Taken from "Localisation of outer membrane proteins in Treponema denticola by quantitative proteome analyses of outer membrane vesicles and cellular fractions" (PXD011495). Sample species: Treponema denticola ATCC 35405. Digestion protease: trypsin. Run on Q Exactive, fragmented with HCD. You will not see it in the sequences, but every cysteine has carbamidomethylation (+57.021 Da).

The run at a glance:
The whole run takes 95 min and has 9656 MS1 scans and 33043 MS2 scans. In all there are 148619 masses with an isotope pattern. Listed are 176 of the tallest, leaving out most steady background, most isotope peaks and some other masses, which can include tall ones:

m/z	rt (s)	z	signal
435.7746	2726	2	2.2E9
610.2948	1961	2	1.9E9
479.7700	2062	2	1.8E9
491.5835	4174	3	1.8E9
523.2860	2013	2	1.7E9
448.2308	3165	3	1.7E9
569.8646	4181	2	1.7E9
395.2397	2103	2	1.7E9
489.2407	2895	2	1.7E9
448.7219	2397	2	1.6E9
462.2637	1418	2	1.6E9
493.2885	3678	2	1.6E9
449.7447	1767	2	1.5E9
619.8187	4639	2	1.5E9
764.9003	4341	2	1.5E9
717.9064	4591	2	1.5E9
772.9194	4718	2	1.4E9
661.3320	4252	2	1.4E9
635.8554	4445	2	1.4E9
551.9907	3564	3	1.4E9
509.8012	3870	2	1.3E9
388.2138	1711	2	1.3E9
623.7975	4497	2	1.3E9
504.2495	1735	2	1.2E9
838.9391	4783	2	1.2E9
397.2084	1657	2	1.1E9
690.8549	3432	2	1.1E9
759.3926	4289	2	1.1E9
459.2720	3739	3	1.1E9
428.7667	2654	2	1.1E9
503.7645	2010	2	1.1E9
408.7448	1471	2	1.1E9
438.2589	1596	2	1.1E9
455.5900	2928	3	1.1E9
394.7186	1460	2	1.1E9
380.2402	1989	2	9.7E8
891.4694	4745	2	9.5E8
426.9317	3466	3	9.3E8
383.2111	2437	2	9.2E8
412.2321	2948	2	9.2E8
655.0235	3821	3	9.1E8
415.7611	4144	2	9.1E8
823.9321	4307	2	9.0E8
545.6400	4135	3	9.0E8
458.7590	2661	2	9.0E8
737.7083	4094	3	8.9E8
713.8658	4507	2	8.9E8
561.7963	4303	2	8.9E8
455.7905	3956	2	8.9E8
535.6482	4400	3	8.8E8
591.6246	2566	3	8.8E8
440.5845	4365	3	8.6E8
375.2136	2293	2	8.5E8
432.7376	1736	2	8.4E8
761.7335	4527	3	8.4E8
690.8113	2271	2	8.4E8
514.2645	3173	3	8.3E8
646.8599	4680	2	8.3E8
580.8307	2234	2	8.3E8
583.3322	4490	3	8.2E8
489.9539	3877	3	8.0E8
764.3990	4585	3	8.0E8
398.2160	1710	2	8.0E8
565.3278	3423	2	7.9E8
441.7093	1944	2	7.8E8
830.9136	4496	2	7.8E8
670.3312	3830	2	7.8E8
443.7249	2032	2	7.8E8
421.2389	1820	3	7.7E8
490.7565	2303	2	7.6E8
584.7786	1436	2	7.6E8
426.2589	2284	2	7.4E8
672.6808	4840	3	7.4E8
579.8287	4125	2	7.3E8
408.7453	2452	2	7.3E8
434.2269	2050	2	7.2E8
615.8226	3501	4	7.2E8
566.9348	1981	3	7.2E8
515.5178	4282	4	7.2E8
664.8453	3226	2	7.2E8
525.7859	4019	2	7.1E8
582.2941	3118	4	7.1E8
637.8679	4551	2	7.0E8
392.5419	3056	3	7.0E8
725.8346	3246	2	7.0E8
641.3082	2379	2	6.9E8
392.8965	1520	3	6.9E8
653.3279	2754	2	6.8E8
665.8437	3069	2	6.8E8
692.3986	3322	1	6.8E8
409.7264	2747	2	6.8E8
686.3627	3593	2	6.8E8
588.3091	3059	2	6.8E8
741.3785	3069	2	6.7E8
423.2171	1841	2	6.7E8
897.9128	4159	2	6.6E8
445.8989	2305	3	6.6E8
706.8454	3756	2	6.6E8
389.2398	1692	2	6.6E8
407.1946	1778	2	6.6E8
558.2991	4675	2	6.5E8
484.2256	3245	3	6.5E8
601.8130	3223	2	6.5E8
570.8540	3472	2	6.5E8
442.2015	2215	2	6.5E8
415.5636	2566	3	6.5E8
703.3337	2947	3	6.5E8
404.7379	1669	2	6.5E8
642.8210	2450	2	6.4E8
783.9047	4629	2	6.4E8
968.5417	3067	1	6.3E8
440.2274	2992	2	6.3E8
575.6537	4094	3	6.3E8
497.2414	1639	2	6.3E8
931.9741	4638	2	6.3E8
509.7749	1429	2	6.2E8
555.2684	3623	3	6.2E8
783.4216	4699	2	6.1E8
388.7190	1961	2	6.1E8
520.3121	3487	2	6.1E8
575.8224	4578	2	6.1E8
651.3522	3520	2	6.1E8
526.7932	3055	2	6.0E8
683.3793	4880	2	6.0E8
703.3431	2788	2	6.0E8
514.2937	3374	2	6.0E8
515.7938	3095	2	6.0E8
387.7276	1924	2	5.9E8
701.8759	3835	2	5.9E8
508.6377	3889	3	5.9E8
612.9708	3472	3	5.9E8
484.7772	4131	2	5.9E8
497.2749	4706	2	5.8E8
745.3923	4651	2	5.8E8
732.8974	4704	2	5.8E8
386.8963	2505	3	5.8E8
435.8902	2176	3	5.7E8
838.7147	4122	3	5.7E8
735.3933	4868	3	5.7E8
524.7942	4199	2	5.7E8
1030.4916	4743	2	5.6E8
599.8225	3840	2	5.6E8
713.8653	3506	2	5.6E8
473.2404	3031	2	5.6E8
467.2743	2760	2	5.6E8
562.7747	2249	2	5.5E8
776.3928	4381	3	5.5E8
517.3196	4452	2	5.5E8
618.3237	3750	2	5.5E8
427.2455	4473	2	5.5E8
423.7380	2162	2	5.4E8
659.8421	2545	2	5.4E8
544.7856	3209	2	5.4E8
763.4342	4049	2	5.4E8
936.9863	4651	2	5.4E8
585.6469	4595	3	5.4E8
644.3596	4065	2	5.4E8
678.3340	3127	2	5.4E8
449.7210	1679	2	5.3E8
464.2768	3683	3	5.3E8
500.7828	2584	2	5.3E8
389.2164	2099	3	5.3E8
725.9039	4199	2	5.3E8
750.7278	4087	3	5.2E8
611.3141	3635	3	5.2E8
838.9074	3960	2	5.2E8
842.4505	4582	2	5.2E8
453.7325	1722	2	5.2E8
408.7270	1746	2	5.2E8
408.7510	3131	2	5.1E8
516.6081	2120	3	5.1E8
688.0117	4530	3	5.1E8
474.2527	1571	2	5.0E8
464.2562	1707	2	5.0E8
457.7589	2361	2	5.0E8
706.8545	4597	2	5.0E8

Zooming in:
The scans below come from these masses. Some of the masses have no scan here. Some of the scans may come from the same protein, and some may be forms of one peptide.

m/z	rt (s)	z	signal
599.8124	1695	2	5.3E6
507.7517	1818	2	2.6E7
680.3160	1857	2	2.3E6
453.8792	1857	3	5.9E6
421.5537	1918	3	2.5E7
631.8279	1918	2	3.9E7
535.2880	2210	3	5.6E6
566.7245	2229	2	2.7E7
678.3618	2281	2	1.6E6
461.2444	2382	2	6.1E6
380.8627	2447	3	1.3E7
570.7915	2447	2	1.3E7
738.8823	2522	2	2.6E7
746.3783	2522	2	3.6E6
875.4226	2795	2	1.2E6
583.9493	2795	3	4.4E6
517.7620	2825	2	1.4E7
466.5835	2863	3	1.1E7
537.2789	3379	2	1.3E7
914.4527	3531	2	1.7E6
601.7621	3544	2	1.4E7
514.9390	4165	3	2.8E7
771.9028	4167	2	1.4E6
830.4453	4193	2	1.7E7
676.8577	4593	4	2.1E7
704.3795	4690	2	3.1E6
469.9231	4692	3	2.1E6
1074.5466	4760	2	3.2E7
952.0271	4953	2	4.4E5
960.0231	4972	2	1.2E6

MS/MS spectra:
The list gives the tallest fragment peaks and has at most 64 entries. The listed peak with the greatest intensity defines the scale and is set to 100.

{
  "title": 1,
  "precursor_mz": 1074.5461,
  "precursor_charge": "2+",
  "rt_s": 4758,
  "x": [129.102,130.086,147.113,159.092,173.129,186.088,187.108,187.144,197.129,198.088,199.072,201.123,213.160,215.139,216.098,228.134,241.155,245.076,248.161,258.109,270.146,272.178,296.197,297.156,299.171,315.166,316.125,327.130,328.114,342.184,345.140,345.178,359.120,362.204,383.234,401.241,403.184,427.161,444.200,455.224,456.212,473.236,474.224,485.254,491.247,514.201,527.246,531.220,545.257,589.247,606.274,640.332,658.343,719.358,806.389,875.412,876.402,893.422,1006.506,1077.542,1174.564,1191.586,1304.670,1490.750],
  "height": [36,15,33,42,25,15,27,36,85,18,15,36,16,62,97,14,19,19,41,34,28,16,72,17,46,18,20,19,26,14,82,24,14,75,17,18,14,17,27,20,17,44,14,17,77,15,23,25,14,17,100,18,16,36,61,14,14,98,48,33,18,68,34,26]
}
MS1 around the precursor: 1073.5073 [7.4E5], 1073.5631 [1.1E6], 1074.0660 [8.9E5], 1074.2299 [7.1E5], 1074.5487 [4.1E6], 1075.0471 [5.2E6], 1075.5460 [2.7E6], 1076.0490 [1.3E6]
Labelled peaks: y(5)+ 606.274 | y(8)+ 893.422 | internal SQ 216.098 | b(2)-H2O+ 197.129 | internal SQE 345.140 | y(4)+ 491.247 | y(3)+ 362.204 | b(3)-H2O+ 296.197 | y(11)+ 1191.586 | b(2)+ 215.139 | y(7)+ 806.389 | y(9)+ 1006.506 | internal INA 299.171 | y(4)-H2O+ 473.236 | immonium W 159.092 | y(2)+ 248.161 | y(1)-H2O+ 129.102 | internal TV 201.123 | y(6)+ 719.358 | a(2)+ 187.144 | internal QE 258.109 | y(12)+ 1304.670 | y(10)+ 1077.542 | y(1)+ 147.113 | internal VS 187.108 | y(13)+ 1490.750 | internal TV-CO 173.129 | internal SQEW 531.220 | y(3)-NH3+ 345.178 | internal SQE-H2O 327.130 | internal DE 245.076 | y(11)-NH3+ 1174.564 | b(6)-H2O+ 640.332 | internal VSQ 315.166 | internal SQ-H2O 198.088 | b(4)+ 401.241 | y(5)-NH3+ 589.247 | internal WINA 485.254 | internal VSQ-H2O 297.156 | b(6)+ 658.343 | internal NA 186.088 | y(1)-NH3+ 130.086 | y(8)-NH3+ 876.402 | y(4)-NH3+ 474.224 | internal IN 228.134 | internal SSID 403.184 | y(8)-H2O+ 875.412 | internal DEN 359.120
Best match: LTVSQEWINALSSIDENTK (0.99)

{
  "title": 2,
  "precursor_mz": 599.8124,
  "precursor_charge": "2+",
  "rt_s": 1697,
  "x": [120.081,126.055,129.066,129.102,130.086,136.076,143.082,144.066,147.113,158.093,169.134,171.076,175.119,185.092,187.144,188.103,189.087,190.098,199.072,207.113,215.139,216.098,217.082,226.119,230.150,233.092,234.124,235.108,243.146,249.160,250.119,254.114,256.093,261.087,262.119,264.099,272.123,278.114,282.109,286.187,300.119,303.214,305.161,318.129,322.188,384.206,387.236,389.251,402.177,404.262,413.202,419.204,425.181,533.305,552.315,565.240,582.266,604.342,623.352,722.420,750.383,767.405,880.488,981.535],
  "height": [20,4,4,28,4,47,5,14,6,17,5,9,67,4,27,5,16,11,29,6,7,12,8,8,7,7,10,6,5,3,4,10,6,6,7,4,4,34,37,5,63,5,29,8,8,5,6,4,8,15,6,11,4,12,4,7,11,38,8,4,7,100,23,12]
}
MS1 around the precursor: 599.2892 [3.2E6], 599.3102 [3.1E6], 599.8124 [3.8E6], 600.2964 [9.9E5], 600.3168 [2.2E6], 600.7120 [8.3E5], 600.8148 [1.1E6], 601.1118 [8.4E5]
Labelled peaks: none made
Best match: no reliable match

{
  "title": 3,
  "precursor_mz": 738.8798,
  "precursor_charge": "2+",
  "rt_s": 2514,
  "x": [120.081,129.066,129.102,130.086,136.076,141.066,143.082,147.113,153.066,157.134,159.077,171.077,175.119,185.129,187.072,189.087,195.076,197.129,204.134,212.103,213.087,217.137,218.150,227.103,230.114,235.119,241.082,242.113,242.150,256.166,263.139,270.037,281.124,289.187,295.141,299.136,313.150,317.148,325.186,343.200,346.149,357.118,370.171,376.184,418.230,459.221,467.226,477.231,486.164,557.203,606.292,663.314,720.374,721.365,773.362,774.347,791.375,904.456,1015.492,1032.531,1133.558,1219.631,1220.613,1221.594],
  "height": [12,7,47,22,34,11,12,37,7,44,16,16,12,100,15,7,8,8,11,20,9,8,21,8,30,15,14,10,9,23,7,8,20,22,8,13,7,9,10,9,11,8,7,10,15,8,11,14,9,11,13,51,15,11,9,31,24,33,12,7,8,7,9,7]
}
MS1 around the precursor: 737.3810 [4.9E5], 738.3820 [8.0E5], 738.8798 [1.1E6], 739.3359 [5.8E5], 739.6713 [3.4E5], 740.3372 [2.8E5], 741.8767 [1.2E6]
Labelled peaks: b(2)+ 185.129 | y(7)+ 663.314 | y(1)-H2O+ 129.102 | a(2)+ 157.134 | y(1)+ 147.113 | y(9)+ 904.456 | y(8)-NH3+ 774.347 | internal TQ 230.114 | y(8)+ 791.375 | b(3)+ 256.166 | y(1)-NH3+ 130.086 | y(3)+ 289.187 | y(2)+ 218.150 | internal TQ-H2O 212.103 | internal ST-H2O 171.077 | internal AS 159.077 | y(4)+ 418.230 | y(6)+ 606.292 | internal STQ-H2O 299.136 | y(10)-NH3+ 1015.492 | internal AA 143.082 | internal AS-H2O 141.066 | b(4)-H2O+ 325.186 | y(8)-H2O+ 773.362 | b(4)+ 343.200 | internal QI 242.150 | internal STQ 317.148 | y(11)+ 1133.558 | internal ST 189.087
Best match: IAASTQIQGGMEAAK via the M+1 peak (0.99)

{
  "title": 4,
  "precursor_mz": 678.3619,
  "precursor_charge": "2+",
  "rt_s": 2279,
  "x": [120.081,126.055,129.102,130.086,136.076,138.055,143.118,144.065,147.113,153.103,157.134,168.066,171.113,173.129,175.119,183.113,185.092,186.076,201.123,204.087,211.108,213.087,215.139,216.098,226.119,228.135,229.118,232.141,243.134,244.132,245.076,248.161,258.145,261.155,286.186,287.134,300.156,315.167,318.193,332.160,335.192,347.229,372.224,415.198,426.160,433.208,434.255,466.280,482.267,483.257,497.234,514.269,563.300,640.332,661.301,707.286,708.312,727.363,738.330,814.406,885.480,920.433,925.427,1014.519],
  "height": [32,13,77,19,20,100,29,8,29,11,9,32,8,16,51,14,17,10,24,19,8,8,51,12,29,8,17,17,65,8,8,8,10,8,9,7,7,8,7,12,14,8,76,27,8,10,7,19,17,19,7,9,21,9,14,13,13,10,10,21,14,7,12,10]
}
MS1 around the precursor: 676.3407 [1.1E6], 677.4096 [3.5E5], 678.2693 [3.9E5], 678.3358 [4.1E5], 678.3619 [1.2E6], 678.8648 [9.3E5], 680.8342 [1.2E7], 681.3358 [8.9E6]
Labelled peaks: y(1)-H2O+ 129.102 | y(3)+ 372.224 | b(2)+ 243.134 | a(2)+ 215.139 | y(1)+ 147.113 | y(1)-NH3+ 130.086 | y(4)-NH3+ 483.257 | y(8)+ 885.480 | y(9)+ 1014.519 | y(2)-NH3+ 258.145 | internal SQV 315.167 | internal ASQ 287.134 | internal VEA 300.156
Best match: LEVEASQVQPQK (0.90)

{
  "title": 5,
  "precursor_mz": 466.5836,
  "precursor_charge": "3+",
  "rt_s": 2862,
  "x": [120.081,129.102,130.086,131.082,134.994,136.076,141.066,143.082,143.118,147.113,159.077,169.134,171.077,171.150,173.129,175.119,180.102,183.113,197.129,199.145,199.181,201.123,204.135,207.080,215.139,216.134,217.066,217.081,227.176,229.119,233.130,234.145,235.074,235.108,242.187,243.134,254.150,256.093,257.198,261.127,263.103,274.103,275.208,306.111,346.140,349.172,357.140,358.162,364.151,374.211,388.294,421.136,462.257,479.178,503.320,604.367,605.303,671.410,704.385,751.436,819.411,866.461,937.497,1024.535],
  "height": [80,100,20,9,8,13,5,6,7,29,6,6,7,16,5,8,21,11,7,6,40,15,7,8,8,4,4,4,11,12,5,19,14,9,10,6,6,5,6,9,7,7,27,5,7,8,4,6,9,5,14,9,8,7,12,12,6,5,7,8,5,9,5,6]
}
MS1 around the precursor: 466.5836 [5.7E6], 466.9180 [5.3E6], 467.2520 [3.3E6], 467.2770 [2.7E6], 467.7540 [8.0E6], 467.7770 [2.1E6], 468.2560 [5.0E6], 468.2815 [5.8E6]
Labelled peaks: y(1)-H2O+ 129.102 | immonium F 120.081 | a(2)+ 199.181 | y(1)+ 147.113 | y(2)+ 275.208 | y(1)-NH3+ 130.086 | y(3)+ 388.294 | y(5)+ 604.367 | y(4)+ 503.320 | b(2)+ 227.176 | internal DFT 364.151 | y(7)+ 866.461 | internal M(ox)SAD 421.136 | y(6)+ 751.436 | internal SAD 274.103 | internal DFT-H2O 346.140 | internal DFTD 479.178 | y(9)+ 1024.535 | y(2)-H2O+ 257.198 | internal M(ox)SA 306.111 | internal SAD-H2O 256.093 | b(3)+ 374.211 | y(8)+ 937.497
Best match: IIM(ox)SADFTDIKK (0.99)

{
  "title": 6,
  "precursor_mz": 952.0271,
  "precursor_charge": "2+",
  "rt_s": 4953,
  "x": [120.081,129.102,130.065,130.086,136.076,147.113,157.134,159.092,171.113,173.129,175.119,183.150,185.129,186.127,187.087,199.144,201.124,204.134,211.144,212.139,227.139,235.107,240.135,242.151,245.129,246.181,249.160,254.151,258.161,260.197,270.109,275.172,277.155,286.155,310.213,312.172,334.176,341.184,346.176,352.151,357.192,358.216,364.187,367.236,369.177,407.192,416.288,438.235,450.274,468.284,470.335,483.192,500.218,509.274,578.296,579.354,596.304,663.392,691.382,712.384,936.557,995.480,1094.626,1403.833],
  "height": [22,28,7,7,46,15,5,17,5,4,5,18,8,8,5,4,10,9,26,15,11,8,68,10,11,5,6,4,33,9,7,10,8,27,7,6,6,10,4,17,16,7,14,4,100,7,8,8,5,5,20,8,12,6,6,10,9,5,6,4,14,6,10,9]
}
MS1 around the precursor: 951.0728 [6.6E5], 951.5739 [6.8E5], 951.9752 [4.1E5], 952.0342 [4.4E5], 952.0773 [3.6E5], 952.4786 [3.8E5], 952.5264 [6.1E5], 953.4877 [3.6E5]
Labelled peaks: b(3)+ 369.177 | b(2)+ 240.135 | immonium Y 136.076 | y(1)-H2O+ 129.102 | internal PL 211.144 | immonium F 120.081 | internal PL-CO 183.150 | b(3)-NH3+ 352.151 | a(2)+ 212.139 | y(1)+ 147.113 | y(8)+ 936.557 | b(4)+ 500.218 | internal PF 245.129 | y(5)+ 579.354 | a(3)+ 341.184 | y(10)+ 1094.626 | y(13)+ 1403.833 | internal IY 277.155 | y(4)+ 416.288 | b(4)-NH3+ 483.192 | y(1)-NH3+ 130.086 | internal PFI 358.216 | internal PLV 310.213 | internal PFIYG 578.296 | internal IYG 334.176 | internal IY-CO 249.160 | internal PFIYGL 691.382 | internal PLVGT 468.284 | y(2)+ 246.181 | internal GL 171.113 | internal PLVG 367.236 | internal TPF 346.176
Best match: (+26)-VNEMPLVGTPFIYGLVK (0.85) / something else (0.15)

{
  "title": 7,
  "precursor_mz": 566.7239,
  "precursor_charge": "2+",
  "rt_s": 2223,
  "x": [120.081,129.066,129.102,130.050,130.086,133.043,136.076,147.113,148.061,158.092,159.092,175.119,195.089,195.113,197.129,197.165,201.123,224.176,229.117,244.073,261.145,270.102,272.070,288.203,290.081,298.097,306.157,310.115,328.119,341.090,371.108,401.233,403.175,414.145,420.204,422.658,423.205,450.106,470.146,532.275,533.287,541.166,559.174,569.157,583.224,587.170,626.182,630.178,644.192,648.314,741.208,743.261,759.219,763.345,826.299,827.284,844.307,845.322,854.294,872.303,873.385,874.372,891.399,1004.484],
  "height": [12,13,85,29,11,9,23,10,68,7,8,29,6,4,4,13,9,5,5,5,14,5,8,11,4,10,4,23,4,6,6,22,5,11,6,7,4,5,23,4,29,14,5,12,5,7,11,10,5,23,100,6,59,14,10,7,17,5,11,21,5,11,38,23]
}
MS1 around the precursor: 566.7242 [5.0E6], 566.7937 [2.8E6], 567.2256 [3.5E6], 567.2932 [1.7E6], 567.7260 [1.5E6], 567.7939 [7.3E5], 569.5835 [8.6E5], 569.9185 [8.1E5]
Labelled peaks: b(6)-H2O+ 741.208 | y(1)+ 148.061 | b(6)+ 759.219 | y(1)-H2O+ 130.050 | internal HGD 310.115 | internal CHGD 470.146 | b(7)+ 872.303 | a(7)+ 844.307 | y(2)+ 261.145 | b(4)-H2O+ 569.157 | b(5)-H2O+ 626.182 | b(7)-H2O+ 854.294 | immonium C(cam) 133.043 | b(2)-H2O+ 272.070 | b(4)+ 587.170 | b(6)-H2O++ 371.108 | a(4)+ 559.174 | b(5)+ 644.192 | b(2)+ 290.081
Best match: ECCHGDLLE (0.99)

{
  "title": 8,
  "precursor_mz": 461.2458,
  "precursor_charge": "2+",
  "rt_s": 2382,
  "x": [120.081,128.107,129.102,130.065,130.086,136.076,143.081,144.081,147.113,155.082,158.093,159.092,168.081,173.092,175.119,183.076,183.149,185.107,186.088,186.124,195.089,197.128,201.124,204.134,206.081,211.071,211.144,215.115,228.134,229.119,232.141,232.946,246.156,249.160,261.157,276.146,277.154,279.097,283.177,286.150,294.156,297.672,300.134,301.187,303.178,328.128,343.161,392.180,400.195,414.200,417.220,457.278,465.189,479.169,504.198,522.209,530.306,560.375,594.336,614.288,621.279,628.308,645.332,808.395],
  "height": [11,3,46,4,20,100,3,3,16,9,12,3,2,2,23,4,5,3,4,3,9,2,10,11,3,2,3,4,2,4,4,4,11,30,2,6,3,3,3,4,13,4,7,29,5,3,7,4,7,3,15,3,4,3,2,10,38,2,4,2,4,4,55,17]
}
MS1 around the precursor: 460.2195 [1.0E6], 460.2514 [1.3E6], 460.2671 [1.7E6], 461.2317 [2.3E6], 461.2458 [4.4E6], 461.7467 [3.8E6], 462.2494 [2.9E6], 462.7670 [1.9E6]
Labelled peaks: immonium Y 136.076 | y(6)+ 645.332 | y(5)+ 530.306 | a(2)+ 249.160 | y(1)+ 175.119 | y(7)+ 808.395 | y(4)+ 417.220 | y(1)-NH3+ 158.093 | internal DI-CO 201.124 | internal DIN 343.161 | y(4)-NH3+ 400.195 | y(3)+ 303.178 | y(2)-NH3+ 215.115 | b(3)+ 392.180 | internal NA 186.088 | y(2)+ 232.141 | internal DI 229.119 | y(3)-NH3+ 286.150 | y(6)-NH3+ 628.308 | b(2)+ 277.154 | internal YD 279.097 | internal DINA 414.200 | internal IN 228.134
Best match: LYDINAGR (0.99)

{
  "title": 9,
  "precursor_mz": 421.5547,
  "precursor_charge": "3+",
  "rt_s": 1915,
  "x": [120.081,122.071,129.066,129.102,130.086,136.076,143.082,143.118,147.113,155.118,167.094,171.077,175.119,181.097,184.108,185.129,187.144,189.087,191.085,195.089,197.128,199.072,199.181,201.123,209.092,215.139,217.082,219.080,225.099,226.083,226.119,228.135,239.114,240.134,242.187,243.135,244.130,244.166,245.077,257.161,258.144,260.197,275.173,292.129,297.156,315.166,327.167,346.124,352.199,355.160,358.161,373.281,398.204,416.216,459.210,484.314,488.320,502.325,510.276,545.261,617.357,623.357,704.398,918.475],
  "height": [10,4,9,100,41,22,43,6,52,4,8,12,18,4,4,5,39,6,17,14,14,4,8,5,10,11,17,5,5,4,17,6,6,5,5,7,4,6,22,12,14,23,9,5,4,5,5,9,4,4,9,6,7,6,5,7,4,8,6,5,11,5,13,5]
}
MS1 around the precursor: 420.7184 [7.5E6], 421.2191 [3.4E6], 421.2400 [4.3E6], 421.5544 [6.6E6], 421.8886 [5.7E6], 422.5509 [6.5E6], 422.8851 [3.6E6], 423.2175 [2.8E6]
Labelled peaks: y(1)-H2O+ 129.102 | y(1)+ 147.113 | y(1)-NH3+ 130.086 | y(3)++ 187.144 | y(2)+ 260.197 | b(2)+ 217.082 | y(5)+ 617.357 | internal DEL 358.161 | internal ETD 346.124 | y(4)+ 502.325 | b(4)-H2O+ 398.204 | y(4)-H2O+ 484.314 | b(4)+ 416.216 | y(3)+ 373.281 | a(2)+ 189.087 | internal TDEL 459.210 | b(5)+ 545.261 | b(3)-H2O+ 327.167 | y(2)-H2O+ 242.187 | y(8)+ 918.475 | internal DKA 315.166 | b(2)-H2O+ 199.072
Best match: TDKAETDELIK (0.99)

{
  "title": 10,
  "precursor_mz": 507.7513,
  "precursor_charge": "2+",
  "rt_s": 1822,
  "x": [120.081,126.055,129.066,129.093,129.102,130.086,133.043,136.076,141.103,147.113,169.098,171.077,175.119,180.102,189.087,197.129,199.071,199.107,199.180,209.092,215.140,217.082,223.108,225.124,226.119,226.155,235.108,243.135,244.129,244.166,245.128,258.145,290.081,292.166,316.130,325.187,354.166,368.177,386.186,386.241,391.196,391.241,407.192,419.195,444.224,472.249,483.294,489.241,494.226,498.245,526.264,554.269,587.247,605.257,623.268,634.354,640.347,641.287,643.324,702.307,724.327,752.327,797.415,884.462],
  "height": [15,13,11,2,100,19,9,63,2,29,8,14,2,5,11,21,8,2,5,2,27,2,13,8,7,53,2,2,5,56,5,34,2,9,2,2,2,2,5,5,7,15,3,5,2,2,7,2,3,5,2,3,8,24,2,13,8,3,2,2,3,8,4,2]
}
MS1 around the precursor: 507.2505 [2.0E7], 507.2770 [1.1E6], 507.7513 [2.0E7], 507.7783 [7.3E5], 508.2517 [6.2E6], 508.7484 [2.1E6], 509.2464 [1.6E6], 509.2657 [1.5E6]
Labelled peaks: y(1)-H2O+ 129.102 | immonium Y 136.076 | y(2)+ 244.166 | y(2)-H2O+ 226.155 | y(1)+ 147.113 | b(5)-H2O+ 605.257 | y(1)-NH3+ 130.086 | y(3)+ 391.241 | immonium F 120.081 | y(5)+ 634.354 | a(2)+ 189.087 | b(6)-H2O+ 752.327 | b(2)-H2O+ 199.071 | internal KDF 391.196 | prec-H2O++ 498.245 | y(6)+ 797.415 | internal SYKD 494.226 | internal YKD 407.192 | y(4)-NH3+ 489.241 | b(5)+ 623.268 | y(7)+ 884.462 | b(2)+ 217.082
Best match: ESYKDFPK via the M+1 peak (0.99)

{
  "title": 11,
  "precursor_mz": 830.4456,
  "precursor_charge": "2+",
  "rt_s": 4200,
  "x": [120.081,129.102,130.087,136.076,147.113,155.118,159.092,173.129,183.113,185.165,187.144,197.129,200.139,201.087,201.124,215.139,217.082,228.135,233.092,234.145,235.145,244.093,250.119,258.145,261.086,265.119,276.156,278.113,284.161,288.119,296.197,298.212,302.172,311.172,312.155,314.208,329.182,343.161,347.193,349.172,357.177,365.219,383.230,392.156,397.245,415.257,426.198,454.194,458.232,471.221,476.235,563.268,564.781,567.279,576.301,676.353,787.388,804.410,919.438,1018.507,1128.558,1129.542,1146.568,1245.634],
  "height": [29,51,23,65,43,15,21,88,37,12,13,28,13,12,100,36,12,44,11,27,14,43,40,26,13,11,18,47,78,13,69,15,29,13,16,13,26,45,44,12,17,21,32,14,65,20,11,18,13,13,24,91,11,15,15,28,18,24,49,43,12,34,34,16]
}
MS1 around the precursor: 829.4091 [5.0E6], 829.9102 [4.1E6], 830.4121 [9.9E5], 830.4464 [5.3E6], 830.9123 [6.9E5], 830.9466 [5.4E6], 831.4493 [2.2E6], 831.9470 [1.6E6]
Labelled peaks: b(2)+ 201.124 | y(5)+ 563.268 | a(2)+ 173.129 | internal SLT-H2O 284.161 | b(3)-H2O+ 296.197 | b(4)-H2O+ 397.245 | y(1)-H2O+ 129.102 | y(8)+ 919.438 | internal QVD 343.161 | y(3)+ 347.193 | internal VQ 228.135 | internal DQ 244.093 | y(1)+ 147.113 | y(9)+ 1018.507 | b(2)-H2O+ 183.113 | internal LT 215.139 | y(10)-NH3+ 1129.542 | y(10)+ 1146.568 | internal SLT 302.172 | y(6)+ 676.353 | internal LT-H2O 197.129 | y(3)-H2O+ 329.182 | y(2)-H2O+ 258.145 | y(4)+ 476.235 | y(7)+ 804.410 | y(1)-NH3+ 130.087 | b(4)+ 415.257 | y(7)-NH3+ 787.388 | y(2)+ 276.156 | internal DQI 357.177 | y(11)+ 1245.634 | b(3)+ 314.208 | internal LT-CO 187.144 | internal QVDQ 471.221 | internal VQ-CO 200.139 | internal SEA 288.119 | y(10)-H2O+ 1128.558 | internal SE 217.082 | internal EA 201.087 | y(10)-H2O++ 564.781
Best match: LSLTVQVDQISEAEK (0.99)

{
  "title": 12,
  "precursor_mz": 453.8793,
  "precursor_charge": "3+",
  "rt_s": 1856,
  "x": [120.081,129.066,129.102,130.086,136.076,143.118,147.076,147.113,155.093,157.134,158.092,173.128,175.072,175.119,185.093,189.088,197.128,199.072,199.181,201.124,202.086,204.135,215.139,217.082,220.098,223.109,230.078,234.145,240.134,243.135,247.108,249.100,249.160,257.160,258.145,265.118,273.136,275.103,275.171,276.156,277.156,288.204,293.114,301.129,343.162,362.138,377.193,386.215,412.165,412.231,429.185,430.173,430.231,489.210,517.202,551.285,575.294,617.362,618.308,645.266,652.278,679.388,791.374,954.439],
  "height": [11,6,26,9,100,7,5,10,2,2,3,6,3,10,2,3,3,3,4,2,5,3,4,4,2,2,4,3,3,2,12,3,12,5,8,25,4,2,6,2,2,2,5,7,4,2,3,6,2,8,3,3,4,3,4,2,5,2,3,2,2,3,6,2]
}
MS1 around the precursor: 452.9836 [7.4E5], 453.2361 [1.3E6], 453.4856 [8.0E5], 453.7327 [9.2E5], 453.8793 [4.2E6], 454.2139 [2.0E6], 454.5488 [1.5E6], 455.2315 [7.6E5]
Labelled peaks: immonium Y 136.076 | y(1)-H2O+ 129.102 | internal YE-CO 265.118 | a(2)+ 249.160 | y(1)+ 147.113 | y(1)-NH3+ 130.086 | y(2)-NH3+ 258.145 | y(3)+ 412.231 | internal YH 301.129 | y(6)+ 791.374 | y(2)+ 275.171 | internal YE 293.114 | y(4)+ 575.294 | y(2)-H2O+ 257.160 | internal SE 217.082 | internal YH-CO 273.136 | internal SEYH 517.202 | internal SE-CO 189.088 | internal SE-H2O 199.072 | internal YHQ 429.185 | internal EYH 430.173 | y(7)+ 954.439 | internal EYH-H2O 412.165 | b(2)+ 277.156 | internal YE-H2O 275.103
Best match: LYEYSEYHQK (0.99)

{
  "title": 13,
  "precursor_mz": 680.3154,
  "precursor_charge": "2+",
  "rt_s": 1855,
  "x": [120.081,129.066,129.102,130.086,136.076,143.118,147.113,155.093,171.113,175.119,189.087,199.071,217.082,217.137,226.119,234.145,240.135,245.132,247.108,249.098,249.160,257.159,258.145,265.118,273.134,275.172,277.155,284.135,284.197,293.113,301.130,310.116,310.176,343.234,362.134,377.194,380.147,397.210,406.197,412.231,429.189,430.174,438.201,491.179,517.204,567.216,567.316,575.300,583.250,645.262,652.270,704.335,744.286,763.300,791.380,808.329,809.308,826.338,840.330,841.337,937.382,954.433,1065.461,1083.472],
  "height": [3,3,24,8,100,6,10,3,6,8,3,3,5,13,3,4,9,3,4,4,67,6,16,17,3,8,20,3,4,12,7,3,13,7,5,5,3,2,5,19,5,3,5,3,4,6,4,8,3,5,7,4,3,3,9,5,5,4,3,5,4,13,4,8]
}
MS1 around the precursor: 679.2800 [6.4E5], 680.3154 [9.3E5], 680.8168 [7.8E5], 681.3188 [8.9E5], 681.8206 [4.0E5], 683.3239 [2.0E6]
The same neutral mass as scan 12, in a different charge state and at about the same time. Recurring here: scan 12's b(2)+, y(1)+, y(2)+, y(3)+, y(4)+ and y(7)+.
Labelled peaks: immonium Y 136.076 | a(2)+ 249.160 | y(1)-H2O+ 129.102 | b(2)+ 277.155 | y(3)+ 412.231 | internal YE-CO 265.118 | y(2)-NH3+ 258.145 | y(7)+ 954.433 | internal YE 293.113 | y(1)+ 147.113 | y(8)+ 1083.472 | y(4)+ 575.300 | y(2)+ 275.172 | y(1)-NH3+ 130.086 | internal YH 301.130 | y(2)-H2O+ 257.159 | internal YHQ 429.189 | b(3)+ 406.197 | internal SE 217.082 | internal EYS-H2O 362.134 | y(8)-H2O+ 1065.461 | internal SEYH 517.204 | y(5)+ 704.335 | internal YH-CO 273.134 | internal SE-H2O 199.071 | internal EYH 430.174 | internal SE-CO 189.087 | internal EYS 380.147
Best match: LYEYSEYHQK (0.99)

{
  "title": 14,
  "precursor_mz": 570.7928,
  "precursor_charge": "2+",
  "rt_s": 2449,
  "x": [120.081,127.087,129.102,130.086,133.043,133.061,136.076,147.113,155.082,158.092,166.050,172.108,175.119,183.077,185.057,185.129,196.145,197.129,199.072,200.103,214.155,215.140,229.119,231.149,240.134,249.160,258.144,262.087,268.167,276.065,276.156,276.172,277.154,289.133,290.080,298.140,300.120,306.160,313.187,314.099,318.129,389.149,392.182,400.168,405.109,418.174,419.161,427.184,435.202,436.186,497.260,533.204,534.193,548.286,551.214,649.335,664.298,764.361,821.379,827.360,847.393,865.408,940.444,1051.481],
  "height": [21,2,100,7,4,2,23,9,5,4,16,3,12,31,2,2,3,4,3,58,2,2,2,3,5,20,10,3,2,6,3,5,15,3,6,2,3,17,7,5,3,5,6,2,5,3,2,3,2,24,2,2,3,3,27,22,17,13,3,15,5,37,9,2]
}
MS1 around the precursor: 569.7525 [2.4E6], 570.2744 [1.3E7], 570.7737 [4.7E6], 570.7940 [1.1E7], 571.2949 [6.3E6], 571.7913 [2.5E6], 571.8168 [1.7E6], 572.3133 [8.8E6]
Labelled peaks: y(7)+ 865.408 | y(5)+ 649.335 | immonium F 120.081 | y(2)+ 306.160 | y(6)+ 764.361 | y(1)+ 175.119 | y(7)-H2O+ 847.393 | b(2)+ 276.172 | y(1)-NH3+ 158.092 | y(4)+ 548.286 | y(3)-NH3+ 418.174 | y(2)-NH3+ 289.133 | internal TDT 318.129 | internal TDT-H2O 300.120 | y(8)++ 497.260 | y(3)+ 435.202
Best match: FKTDTLEMR (0.99)
Probable second peptide in the scan: AQLYIDCEK [z=2] - y(1)+ 147.113 | b(2)+ 200.103 | y(2)+ 276.156 | b(3)+ 313.187 | y(3)+ 436.186 | y(4)+ 551.214 | y(5)+ 664.298 | y(6)+ 827.360 | y(7)+ 940.444

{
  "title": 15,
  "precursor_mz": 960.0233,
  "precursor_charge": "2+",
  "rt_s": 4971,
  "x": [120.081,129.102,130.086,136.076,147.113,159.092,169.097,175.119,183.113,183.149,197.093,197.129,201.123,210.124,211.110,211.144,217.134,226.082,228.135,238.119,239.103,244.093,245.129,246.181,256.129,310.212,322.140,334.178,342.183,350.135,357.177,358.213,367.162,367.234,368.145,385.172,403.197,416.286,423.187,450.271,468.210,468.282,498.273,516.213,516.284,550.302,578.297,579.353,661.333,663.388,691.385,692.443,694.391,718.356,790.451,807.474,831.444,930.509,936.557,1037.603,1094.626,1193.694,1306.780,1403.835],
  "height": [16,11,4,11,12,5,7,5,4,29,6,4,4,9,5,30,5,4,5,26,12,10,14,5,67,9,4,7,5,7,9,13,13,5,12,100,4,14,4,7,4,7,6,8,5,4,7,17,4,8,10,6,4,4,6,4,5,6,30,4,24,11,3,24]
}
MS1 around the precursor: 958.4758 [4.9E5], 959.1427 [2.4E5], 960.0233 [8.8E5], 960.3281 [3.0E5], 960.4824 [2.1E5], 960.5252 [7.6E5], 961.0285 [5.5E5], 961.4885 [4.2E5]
Compared with scan 6, this peptide measures about 15.99 Da heavier. The peaks in common include that scan's y(1)+, y(2)+, y(4)+, y(5)+, y(8)+, y(10)+ and y(13)+. Moved by the same mass: that scan's b(2)+ to 256.129, b(3)+ to 385.172, b(4)+ to 516.213.
Labelled peaks: b(3)+ 385.172 | b(2)+ 256.129 | internal PL 211.144 | y(8)+ 936.557 | internal PL-CO 183.149 | b(2)-H2O+ 238.119 | y(10)+ 1094.626 | y(13)+ 1403.835 | y(5)+ 579.353 | immonium F 120.081 | y(4)+ 416.286 | internal PF 245.129 | b(3)-H2O+ 367.162 | internal PFI 358.213 | b(3)-NH3+ 368.145 | b(2)-NH3+ 239.103 | y(1)+ 147.113 | immonium Y 136.076 | y(11)+ 1193.694 | y(1)-H2O+ 129.102 | internal NE 244.093 | internal PFIYGL 691.385 | a(3)+ 357.177 | internal PLV 310.212 | b(4)+ 516.213 | internal PFIYG 578.297 | internal PLVGT 468.282 | internal IYG 334.178 | a(2)+ 228.135 | internal PF-CO 217.134 | y(2)+ 246.181 | internal MPL 342.183 | internal PLVG 367.234 | y(1)-NH3+ 130.086 | internal NE-H2O 226.082 | y(9)+ 1037.603 | internal GTPF 403.197 | y(12)+ 1306.780
Best match: (ac)-VNEMPLVGTPFIYGLVK (0.75) / something else (0.25)

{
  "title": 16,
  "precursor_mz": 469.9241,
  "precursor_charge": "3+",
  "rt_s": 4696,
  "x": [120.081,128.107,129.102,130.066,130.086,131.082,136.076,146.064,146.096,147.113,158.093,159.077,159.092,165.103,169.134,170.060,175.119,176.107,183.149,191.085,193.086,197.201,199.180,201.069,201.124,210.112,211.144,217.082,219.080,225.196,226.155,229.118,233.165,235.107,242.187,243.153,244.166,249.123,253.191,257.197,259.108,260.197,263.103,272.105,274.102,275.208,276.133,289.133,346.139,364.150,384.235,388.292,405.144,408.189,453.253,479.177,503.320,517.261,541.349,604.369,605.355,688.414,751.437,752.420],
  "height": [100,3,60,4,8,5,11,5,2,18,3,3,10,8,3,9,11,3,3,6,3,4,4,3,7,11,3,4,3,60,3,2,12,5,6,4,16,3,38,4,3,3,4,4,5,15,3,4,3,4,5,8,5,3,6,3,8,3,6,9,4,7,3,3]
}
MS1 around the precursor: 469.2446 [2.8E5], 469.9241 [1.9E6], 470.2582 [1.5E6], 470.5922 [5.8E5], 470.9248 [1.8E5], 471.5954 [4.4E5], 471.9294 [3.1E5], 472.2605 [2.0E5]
Compared with scan 5, the neutral mass is about 10.02 Da heavier. The peaks in common include scan 5's y(1)+, y(2)+, y(3)+, y(4)+, y(5)+ and y(6)+. Moved by the same mass: scan 5's b(3)+ to 384.235.
Labelled peaks: immonium F 120.081 | a(2)+ 225.196 | y(1)-H2O+ 129.102 | b(2)+ 253.191 | y(1)+ 147.113 | y(2)+ 275.208 | y(5)+ 604.369 | y(1)-NH3+ 130.086 | y(3)+ 388.292 | y(4)+ 503.320 | internal DI-CO 201.124 | b(4)-H2O+ 453.253 | internal IK 242.187 | internal MS-CO 191.085 | internal DF-CO 235.107 | b(3)+ 384.235 | internal SAD 274.102 | internal MSAD 405.144 | internal SA-CO 131.082 | internal DF 263.103 | y(2)-H2O+ 257.197 | internal DFT 364.150 | internal TD 217.082 | internal SA 159.077 | internal DFT-H2O 346.139 | internal MS 219.080 | y(6)+ 751.437 | internal DFTD 479.177 | internal MS-H2O 201.069 | internal FT 249.123 | internal DI 229.118
Best match: (+26)-IIMSADFTDIKK (0.85) / something else (0.15)

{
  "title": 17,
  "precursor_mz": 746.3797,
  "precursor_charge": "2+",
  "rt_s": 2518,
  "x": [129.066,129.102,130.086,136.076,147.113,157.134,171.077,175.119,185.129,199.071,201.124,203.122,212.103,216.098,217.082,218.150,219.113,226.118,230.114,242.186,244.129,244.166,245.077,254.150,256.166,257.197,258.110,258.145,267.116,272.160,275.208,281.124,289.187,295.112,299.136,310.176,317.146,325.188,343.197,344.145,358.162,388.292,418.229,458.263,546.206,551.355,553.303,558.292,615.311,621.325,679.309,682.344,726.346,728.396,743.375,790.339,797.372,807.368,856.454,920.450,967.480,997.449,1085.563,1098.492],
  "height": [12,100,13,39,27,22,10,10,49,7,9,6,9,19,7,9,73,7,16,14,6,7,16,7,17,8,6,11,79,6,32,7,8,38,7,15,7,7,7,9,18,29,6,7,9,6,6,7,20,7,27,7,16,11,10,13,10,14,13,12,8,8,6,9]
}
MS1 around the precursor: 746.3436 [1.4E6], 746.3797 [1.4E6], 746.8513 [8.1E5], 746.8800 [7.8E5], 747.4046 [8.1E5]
Labelled peaks: y(1)-H2O+ 129.102 | b(2)+ 185.129 | y(7)+ 679.309 | y(1)+ 147.113 | a(2)+ 157.134 | y(7)-CH4SO+ 615.311 | b(3)+ 256.166 | internal AAS 230.114 | y(8)+ 807.368 | y(1)-NH3+ 130.086 | y(9)-CH4SO+ 856.454 | y(8)-NH3+ 790.339 | y(9)+ 920.450 | internal AAS-H2O 212.103 | y(2)+ 218.150 | y(2)-NH3+ 201.124 | y(3)+ 289.187 | internal STQ 317.146 | internal STQ-H2O 299.136 | b(4)+ 343.197 | y(6)-CH4SO+ 558.292 | b(4)-H2O+ 325.188 | y(3)-NH3+ 272.160 | y(11)-CH4SO+ 1085.563 | y(4)+ 418.229
Best match: IAASTQIQGGM(ox)EAAK (0.99)

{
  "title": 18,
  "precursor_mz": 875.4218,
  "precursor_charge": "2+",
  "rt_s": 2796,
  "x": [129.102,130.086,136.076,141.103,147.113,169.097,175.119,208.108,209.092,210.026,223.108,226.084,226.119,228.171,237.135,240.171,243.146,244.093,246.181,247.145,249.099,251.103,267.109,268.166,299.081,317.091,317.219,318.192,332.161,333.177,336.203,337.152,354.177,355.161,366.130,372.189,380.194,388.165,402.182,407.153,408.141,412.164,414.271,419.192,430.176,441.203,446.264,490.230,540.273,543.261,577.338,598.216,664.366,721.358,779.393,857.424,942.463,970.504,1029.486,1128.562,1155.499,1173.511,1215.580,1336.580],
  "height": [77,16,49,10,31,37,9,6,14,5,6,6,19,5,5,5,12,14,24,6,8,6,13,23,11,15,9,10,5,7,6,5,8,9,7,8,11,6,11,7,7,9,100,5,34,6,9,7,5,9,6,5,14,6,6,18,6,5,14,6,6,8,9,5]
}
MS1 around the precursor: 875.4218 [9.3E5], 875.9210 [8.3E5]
Labelled peaks: y(4)+ 414.271 | y(1)-H2O+ 129.102 | immonium Y 136.076 | internal PA 169.097 | y(1)+ 147.113 | y(2)+ 246.181 | internal PAV 268.166 | b(2)-NH3+ 226.119 | y(1)-NH3+ 130.086 | y(9)+ 1029.486 | internal NE 244.093 | y(6)+ 664.366 | b(2)+ 243.146 | internal PA-CO 141.103 | b(3)-NH3+ 355.161 | y(11)+ 1215.580 | y(3)+ 317.219 | b(3)+ 372.189 | b(10)+ 1173.511 | b(3)-H2O+ 354.177 | internal SYD 366.130 | b(10)-H2O+ 1155.499 | internal NE-H2O 226.084 | y(5)+ 577.338 | y(7)+ 779.393 | b(6)+ 721.358 | y(8)+ 942.463 | internal YS-CO 223.108 | y(10)+ 1128.562 | internal YS 251.103 | internal YPA 332.161 | y(2)-H2O+ 228.171 | b(11)+ 1336.580 | internal SYPA 419.192
Best match: KNEYSVSYDSYPAVK (0.99)

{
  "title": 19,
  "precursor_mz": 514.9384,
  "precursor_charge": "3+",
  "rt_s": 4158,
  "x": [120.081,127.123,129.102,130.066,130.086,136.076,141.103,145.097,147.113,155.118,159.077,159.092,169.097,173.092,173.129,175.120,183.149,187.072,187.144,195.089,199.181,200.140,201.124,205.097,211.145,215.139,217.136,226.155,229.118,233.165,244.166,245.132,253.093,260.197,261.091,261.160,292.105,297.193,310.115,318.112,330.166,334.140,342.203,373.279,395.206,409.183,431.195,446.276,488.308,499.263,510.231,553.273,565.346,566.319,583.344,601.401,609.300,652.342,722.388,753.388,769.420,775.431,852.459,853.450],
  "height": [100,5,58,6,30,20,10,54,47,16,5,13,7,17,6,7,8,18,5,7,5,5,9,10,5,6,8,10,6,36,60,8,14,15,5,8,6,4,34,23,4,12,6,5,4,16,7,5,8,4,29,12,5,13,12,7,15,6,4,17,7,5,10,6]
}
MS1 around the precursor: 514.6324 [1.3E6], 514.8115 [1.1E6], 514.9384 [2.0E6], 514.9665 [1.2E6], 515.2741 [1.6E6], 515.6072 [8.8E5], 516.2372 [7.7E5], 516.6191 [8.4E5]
Labelled peaks: immonium F 120.081 | y(2)+ 244.166 | y(1)-H2O+ 129.102 | y(1)+ 147.113 | a(2)+ 233.165 | internal GHD 310.115 | y(1)-NH3+ 130.086 | internal GEM 318.112 | y(7)+ 753.388 | internal VGHD 409.183 | internal FGE 334.140 | y(5)+ 553.273 | y(2)-H2O+ 226.155 | y(8)+ 852.459 | b(2)+ 261.160 | internal GEML 431.195 | y(6)+ 652.342 | internal TVGH 395.206
Best match: LFGEMLVTVGHDPK (0.99)

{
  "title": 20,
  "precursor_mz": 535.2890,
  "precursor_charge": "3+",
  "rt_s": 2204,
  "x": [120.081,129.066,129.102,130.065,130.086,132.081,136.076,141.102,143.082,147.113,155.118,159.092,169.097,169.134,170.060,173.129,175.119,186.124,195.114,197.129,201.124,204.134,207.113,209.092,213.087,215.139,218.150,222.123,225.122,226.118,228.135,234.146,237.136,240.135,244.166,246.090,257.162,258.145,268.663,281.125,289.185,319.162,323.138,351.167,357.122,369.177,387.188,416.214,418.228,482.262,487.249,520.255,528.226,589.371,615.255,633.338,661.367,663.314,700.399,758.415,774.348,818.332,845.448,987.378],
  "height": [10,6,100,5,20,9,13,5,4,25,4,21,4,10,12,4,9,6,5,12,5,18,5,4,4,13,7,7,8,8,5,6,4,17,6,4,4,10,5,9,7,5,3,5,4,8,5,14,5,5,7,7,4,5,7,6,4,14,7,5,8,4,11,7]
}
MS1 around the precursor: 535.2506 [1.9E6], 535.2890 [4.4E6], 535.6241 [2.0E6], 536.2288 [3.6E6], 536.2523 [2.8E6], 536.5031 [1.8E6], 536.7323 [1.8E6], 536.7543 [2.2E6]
Against scan 17, the neutral mass is about 112.10 Da heavier. Recurring here: that scan's y(1)+, y(2)+, y(3)+ and y(4)+.
Labelled peaks: y(1)-H2O+ 129.102 | y(1)+ 147.113 | y(1)-NH3+ 130.086 | y(7)+ 663.314 | y(8)-NH3+ 774.348 | b(7)+ 700.399 | y(3)+ 289.185 | y(2)+ 218.150 | y(8)-H2O++ 387.188 | y(2)-NH3+ 201.124 | y(4)+ 418.228
Best match: KIAASTQIQGGMEAAK (0.90)

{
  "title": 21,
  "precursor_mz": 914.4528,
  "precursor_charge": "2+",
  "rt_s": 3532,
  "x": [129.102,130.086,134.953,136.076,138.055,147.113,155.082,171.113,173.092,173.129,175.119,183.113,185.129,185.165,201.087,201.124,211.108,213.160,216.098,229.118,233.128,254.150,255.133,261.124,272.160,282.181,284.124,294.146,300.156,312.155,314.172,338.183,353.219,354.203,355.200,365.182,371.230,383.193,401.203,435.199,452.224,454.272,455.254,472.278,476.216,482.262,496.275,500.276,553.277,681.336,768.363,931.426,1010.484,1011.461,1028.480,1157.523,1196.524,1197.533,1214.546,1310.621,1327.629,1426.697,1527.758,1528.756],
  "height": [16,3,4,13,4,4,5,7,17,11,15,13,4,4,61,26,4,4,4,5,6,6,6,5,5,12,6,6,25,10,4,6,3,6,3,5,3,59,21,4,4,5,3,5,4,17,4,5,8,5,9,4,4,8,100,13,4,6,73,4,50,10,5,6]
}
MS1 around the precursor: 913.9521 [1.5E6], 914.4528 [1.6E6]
Labelled peaks: y(8)+ 1028.480 | y(10)+ 1214.546 | b(2)+ 201.087 | b(4)-H2O+ 383.193 | y(11)+ 1327.629 | internal VT 201.124 | b(3)+ 300.156 | b(4)+ 401.203 | b(5)-H2O+ 482.262 | a(2)+ 173.092 | y(1)+ 175.119 | immonium Y 136.076 | y(9)+ 1157.523 | internal VT-H2O 183.113 | internal VT-CO 173.129 | y(12)+ 1426.697 | y(6)+ 768.363 | y(8)-NH3+ 1011.461 | y(4)+ 553.277 | internal LG 171.113 | internal GEP 284.124 | y(2)+ 338.183 | y(10)-H2O+ isotope 1197.533 | y(13)+ isotope 1528.756 | internal PY-CO 233.128 | internal PY 261.124 | internal EV 229.118 | a(5)+ 472.278 | b(5)+ 500.276 | y(13)+ 1527.758 | y(5)+ 681.336 | a(3)+ 272.160 | y(3)-NH3+ 435.199 | internal PYSQ 476.216 | internal EV-H2O 211.108 | y(3)+ 452.224 | internal VL 213.160 | internal SQ 216.098 | y(10)-H2O+ 1196.524 | y(7)+ 931.426 | internal VL-CO 185.165 | internal TVLG 371.230
Best match: AEVTVLGEPYSQTNYR via the M+1 peak (0.99)

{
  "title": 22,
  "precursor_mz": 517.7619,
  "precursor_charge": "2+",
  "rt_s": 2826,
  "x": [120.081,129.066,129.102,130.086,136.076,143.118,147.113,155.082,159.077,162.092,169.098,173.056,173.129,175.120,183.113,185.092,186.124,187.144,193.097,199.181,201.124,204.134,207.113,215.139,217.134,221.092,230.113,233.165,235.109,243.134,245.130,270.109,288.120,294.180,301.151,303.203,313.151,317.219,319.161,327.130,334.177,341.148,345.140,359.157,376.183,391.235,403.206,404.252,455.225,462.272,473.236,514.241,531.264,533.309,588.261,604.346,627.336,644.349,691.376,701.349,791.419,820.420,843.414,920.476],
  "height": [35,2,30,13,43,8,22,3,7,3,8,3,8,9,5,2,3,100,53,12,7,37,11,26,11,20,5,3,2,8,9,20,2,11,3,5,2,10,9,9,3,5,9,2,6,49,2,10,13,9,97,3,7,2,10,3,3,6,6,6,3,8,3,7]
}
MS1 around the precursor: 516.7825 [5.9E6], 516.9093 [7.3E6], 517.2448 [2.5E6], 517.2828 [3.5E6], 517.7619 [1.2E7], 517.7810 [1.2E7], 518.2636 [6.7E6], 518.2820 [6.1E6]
Labelled peaks: y(5)+ 473.236 | a(2)+ 193.097 | immonium Y 136.076 | y(2)+ 204.134 | y(1)-H2O+ 129.102 | y(1)+ 147.113 | b(2)+ 221.092 | internal DPG 270.109 | y(5)-H2O+ 455.225 | y(1)-NH3+ 130.086 | y(6)+ 588.261 | y(3)+ 319.161 | internal PGDG 327.130 | y(4)+ 376.183 | y(7)+ 701.349 | y(2)-H2O+ 186.124 | y(3)-H2O+ 301.151 | b(3)+ 334.177 | y(4)-NH3+ 359.157
Best match: GYIIDPGDGK (0.99)
Probable second peptide in the scan: TLESAAAPFK [z=2] - b(2)+ 215.139 | y(2)+ 294.180 | y(3)+ 391.235 | y(4)+ 462.272 | y(5)+ 533.309 | y(6)+ 604.346 | y(7)+ 691.376 | y(8)+ 820.420

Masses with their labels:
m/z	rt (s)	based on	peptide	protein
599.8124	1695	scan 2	no label	-
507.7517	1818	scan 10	ESYKDFPK via the M+1 peak	DUF2147 domain-containing protein (Q73LK5)
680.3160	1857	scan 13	LYEYSEYHQK	TPR domain protein (Q73N14)
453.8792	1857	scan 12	LYEYSEYHQK	TPR domain protein (Q73N14)
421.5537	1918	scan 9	TDKAETDELIK	DUF2147 domain-containing protein (Q73LK5)
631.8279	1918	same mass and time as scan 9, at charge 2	TDKAETDELIK	DUF2147 domain-containing protein (Q73LK5)
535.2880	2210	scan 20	KIAASTQIQGGMEAAK	SPFH domain/Band 7 family protein (Q73PU2)
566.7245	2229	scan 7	ECCHGDLLE	-
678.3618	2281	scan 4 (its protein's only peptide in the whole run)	LEVEASQVQPQK	HD domain protein (Q73NB4) (rests on one peptide)
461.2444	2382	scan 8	LYDINAGR	TPR domain protein (Q73N14)
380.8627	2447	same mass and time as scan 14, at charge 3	FKTDTLEMR	DUF2147 domain-containing protein (Q73LK5)
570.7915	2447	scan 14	FKTDTLEMR	DUF2147 domain-containing protein (Q73LK5)
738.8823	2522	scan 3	IAASTQIQGGMEAAK via the M+1 peak	SPFH domain/Band 7 family protein (Q73PU2)
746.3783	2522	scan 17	IAASTQIQGGM(ox)EAAK	SPFH domain/Band 7 family protein (Q73PU2)
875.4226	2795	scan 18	KNEYSVSYDSYPAVK	TPR domain protein (Q73N14)
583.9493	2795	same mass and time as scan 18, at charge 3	KNEYSVSYDSYPAVK	TPR domain protein (Q73N14)
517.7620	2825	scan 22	GYIIDPGDGK	DUF2147 domain-containing protein (Q73LK5)
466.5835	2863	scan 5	IIM(ox)SADFTDIKK	SPFH domain/Band 7 family protein (Q73PU2)
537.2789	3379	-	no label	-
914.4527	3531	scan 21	AEVTVLGEPYSQTNYR via the M+1 peak	TPR domain protein (Q73N14)
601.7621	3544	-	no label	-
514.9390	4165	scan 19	LFGEMLVTVGHDPK	DUF2147 domain-containing protein (Q73LK5)
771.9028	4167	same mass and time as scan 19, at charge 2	LFGEMLVTVGHDPK	DUF2147 domain-containing protein (Q73LK5)
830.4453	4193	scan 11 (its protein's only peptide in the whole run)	LSLTVQVDQISEAEK	Glyoxalase family protein (Q73LZ6) (rests on one peptide)
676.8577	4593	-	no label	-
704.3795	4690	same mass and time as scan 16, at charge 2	(+26)-IIMSADFTDIKK	SPFH domain/Band 7 family protein (Q73PU2)
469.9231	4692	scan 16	(+26)-IIMSADFTDIKK	SPFH domain/Band 7 family protein (Q73PU2)
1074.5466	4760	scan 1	LTVSQEWINALSSIDENTK	SPFH domain/Band 7 family protein (Q73PU2)
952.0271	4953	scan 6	(+26)-VNEMPLVGTPFIYGLVK	DUF2147 domain-containing protein (Q73LK5)
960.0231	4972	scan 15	(ac)-VNEMPLVGTPFIYGLVK (uncertain)	DUF2147 domain-containing protein (Q73LK5), if the peptide is right

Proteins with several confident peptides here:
- Scans 1, 3, 5, 16, 17 and 20: 4 peptides of SPFH domain/Band 7 family protein (TDE_0704, Q73PU2). These scans cover residues 248-294 of its 305 residues.
- Scans 6, 9, 10, 14, 19 and 22: 6 peptides of DUF2147 domain-containing protein (TDE_1857, Q73LK5). These scans cover residues 51-64, 72-79, 83-99, 108-117, 133-141 and 157-167 of its 173 residues. Scan 15 may belong here too.
- Scans 8, 12, 13, 18 and 21: 4 peptides of TPR domain protein (TDE_1342, Q73N14). These scans cover residues 110-117, 386-400, 488-503 and 544-553 of its 679 residues.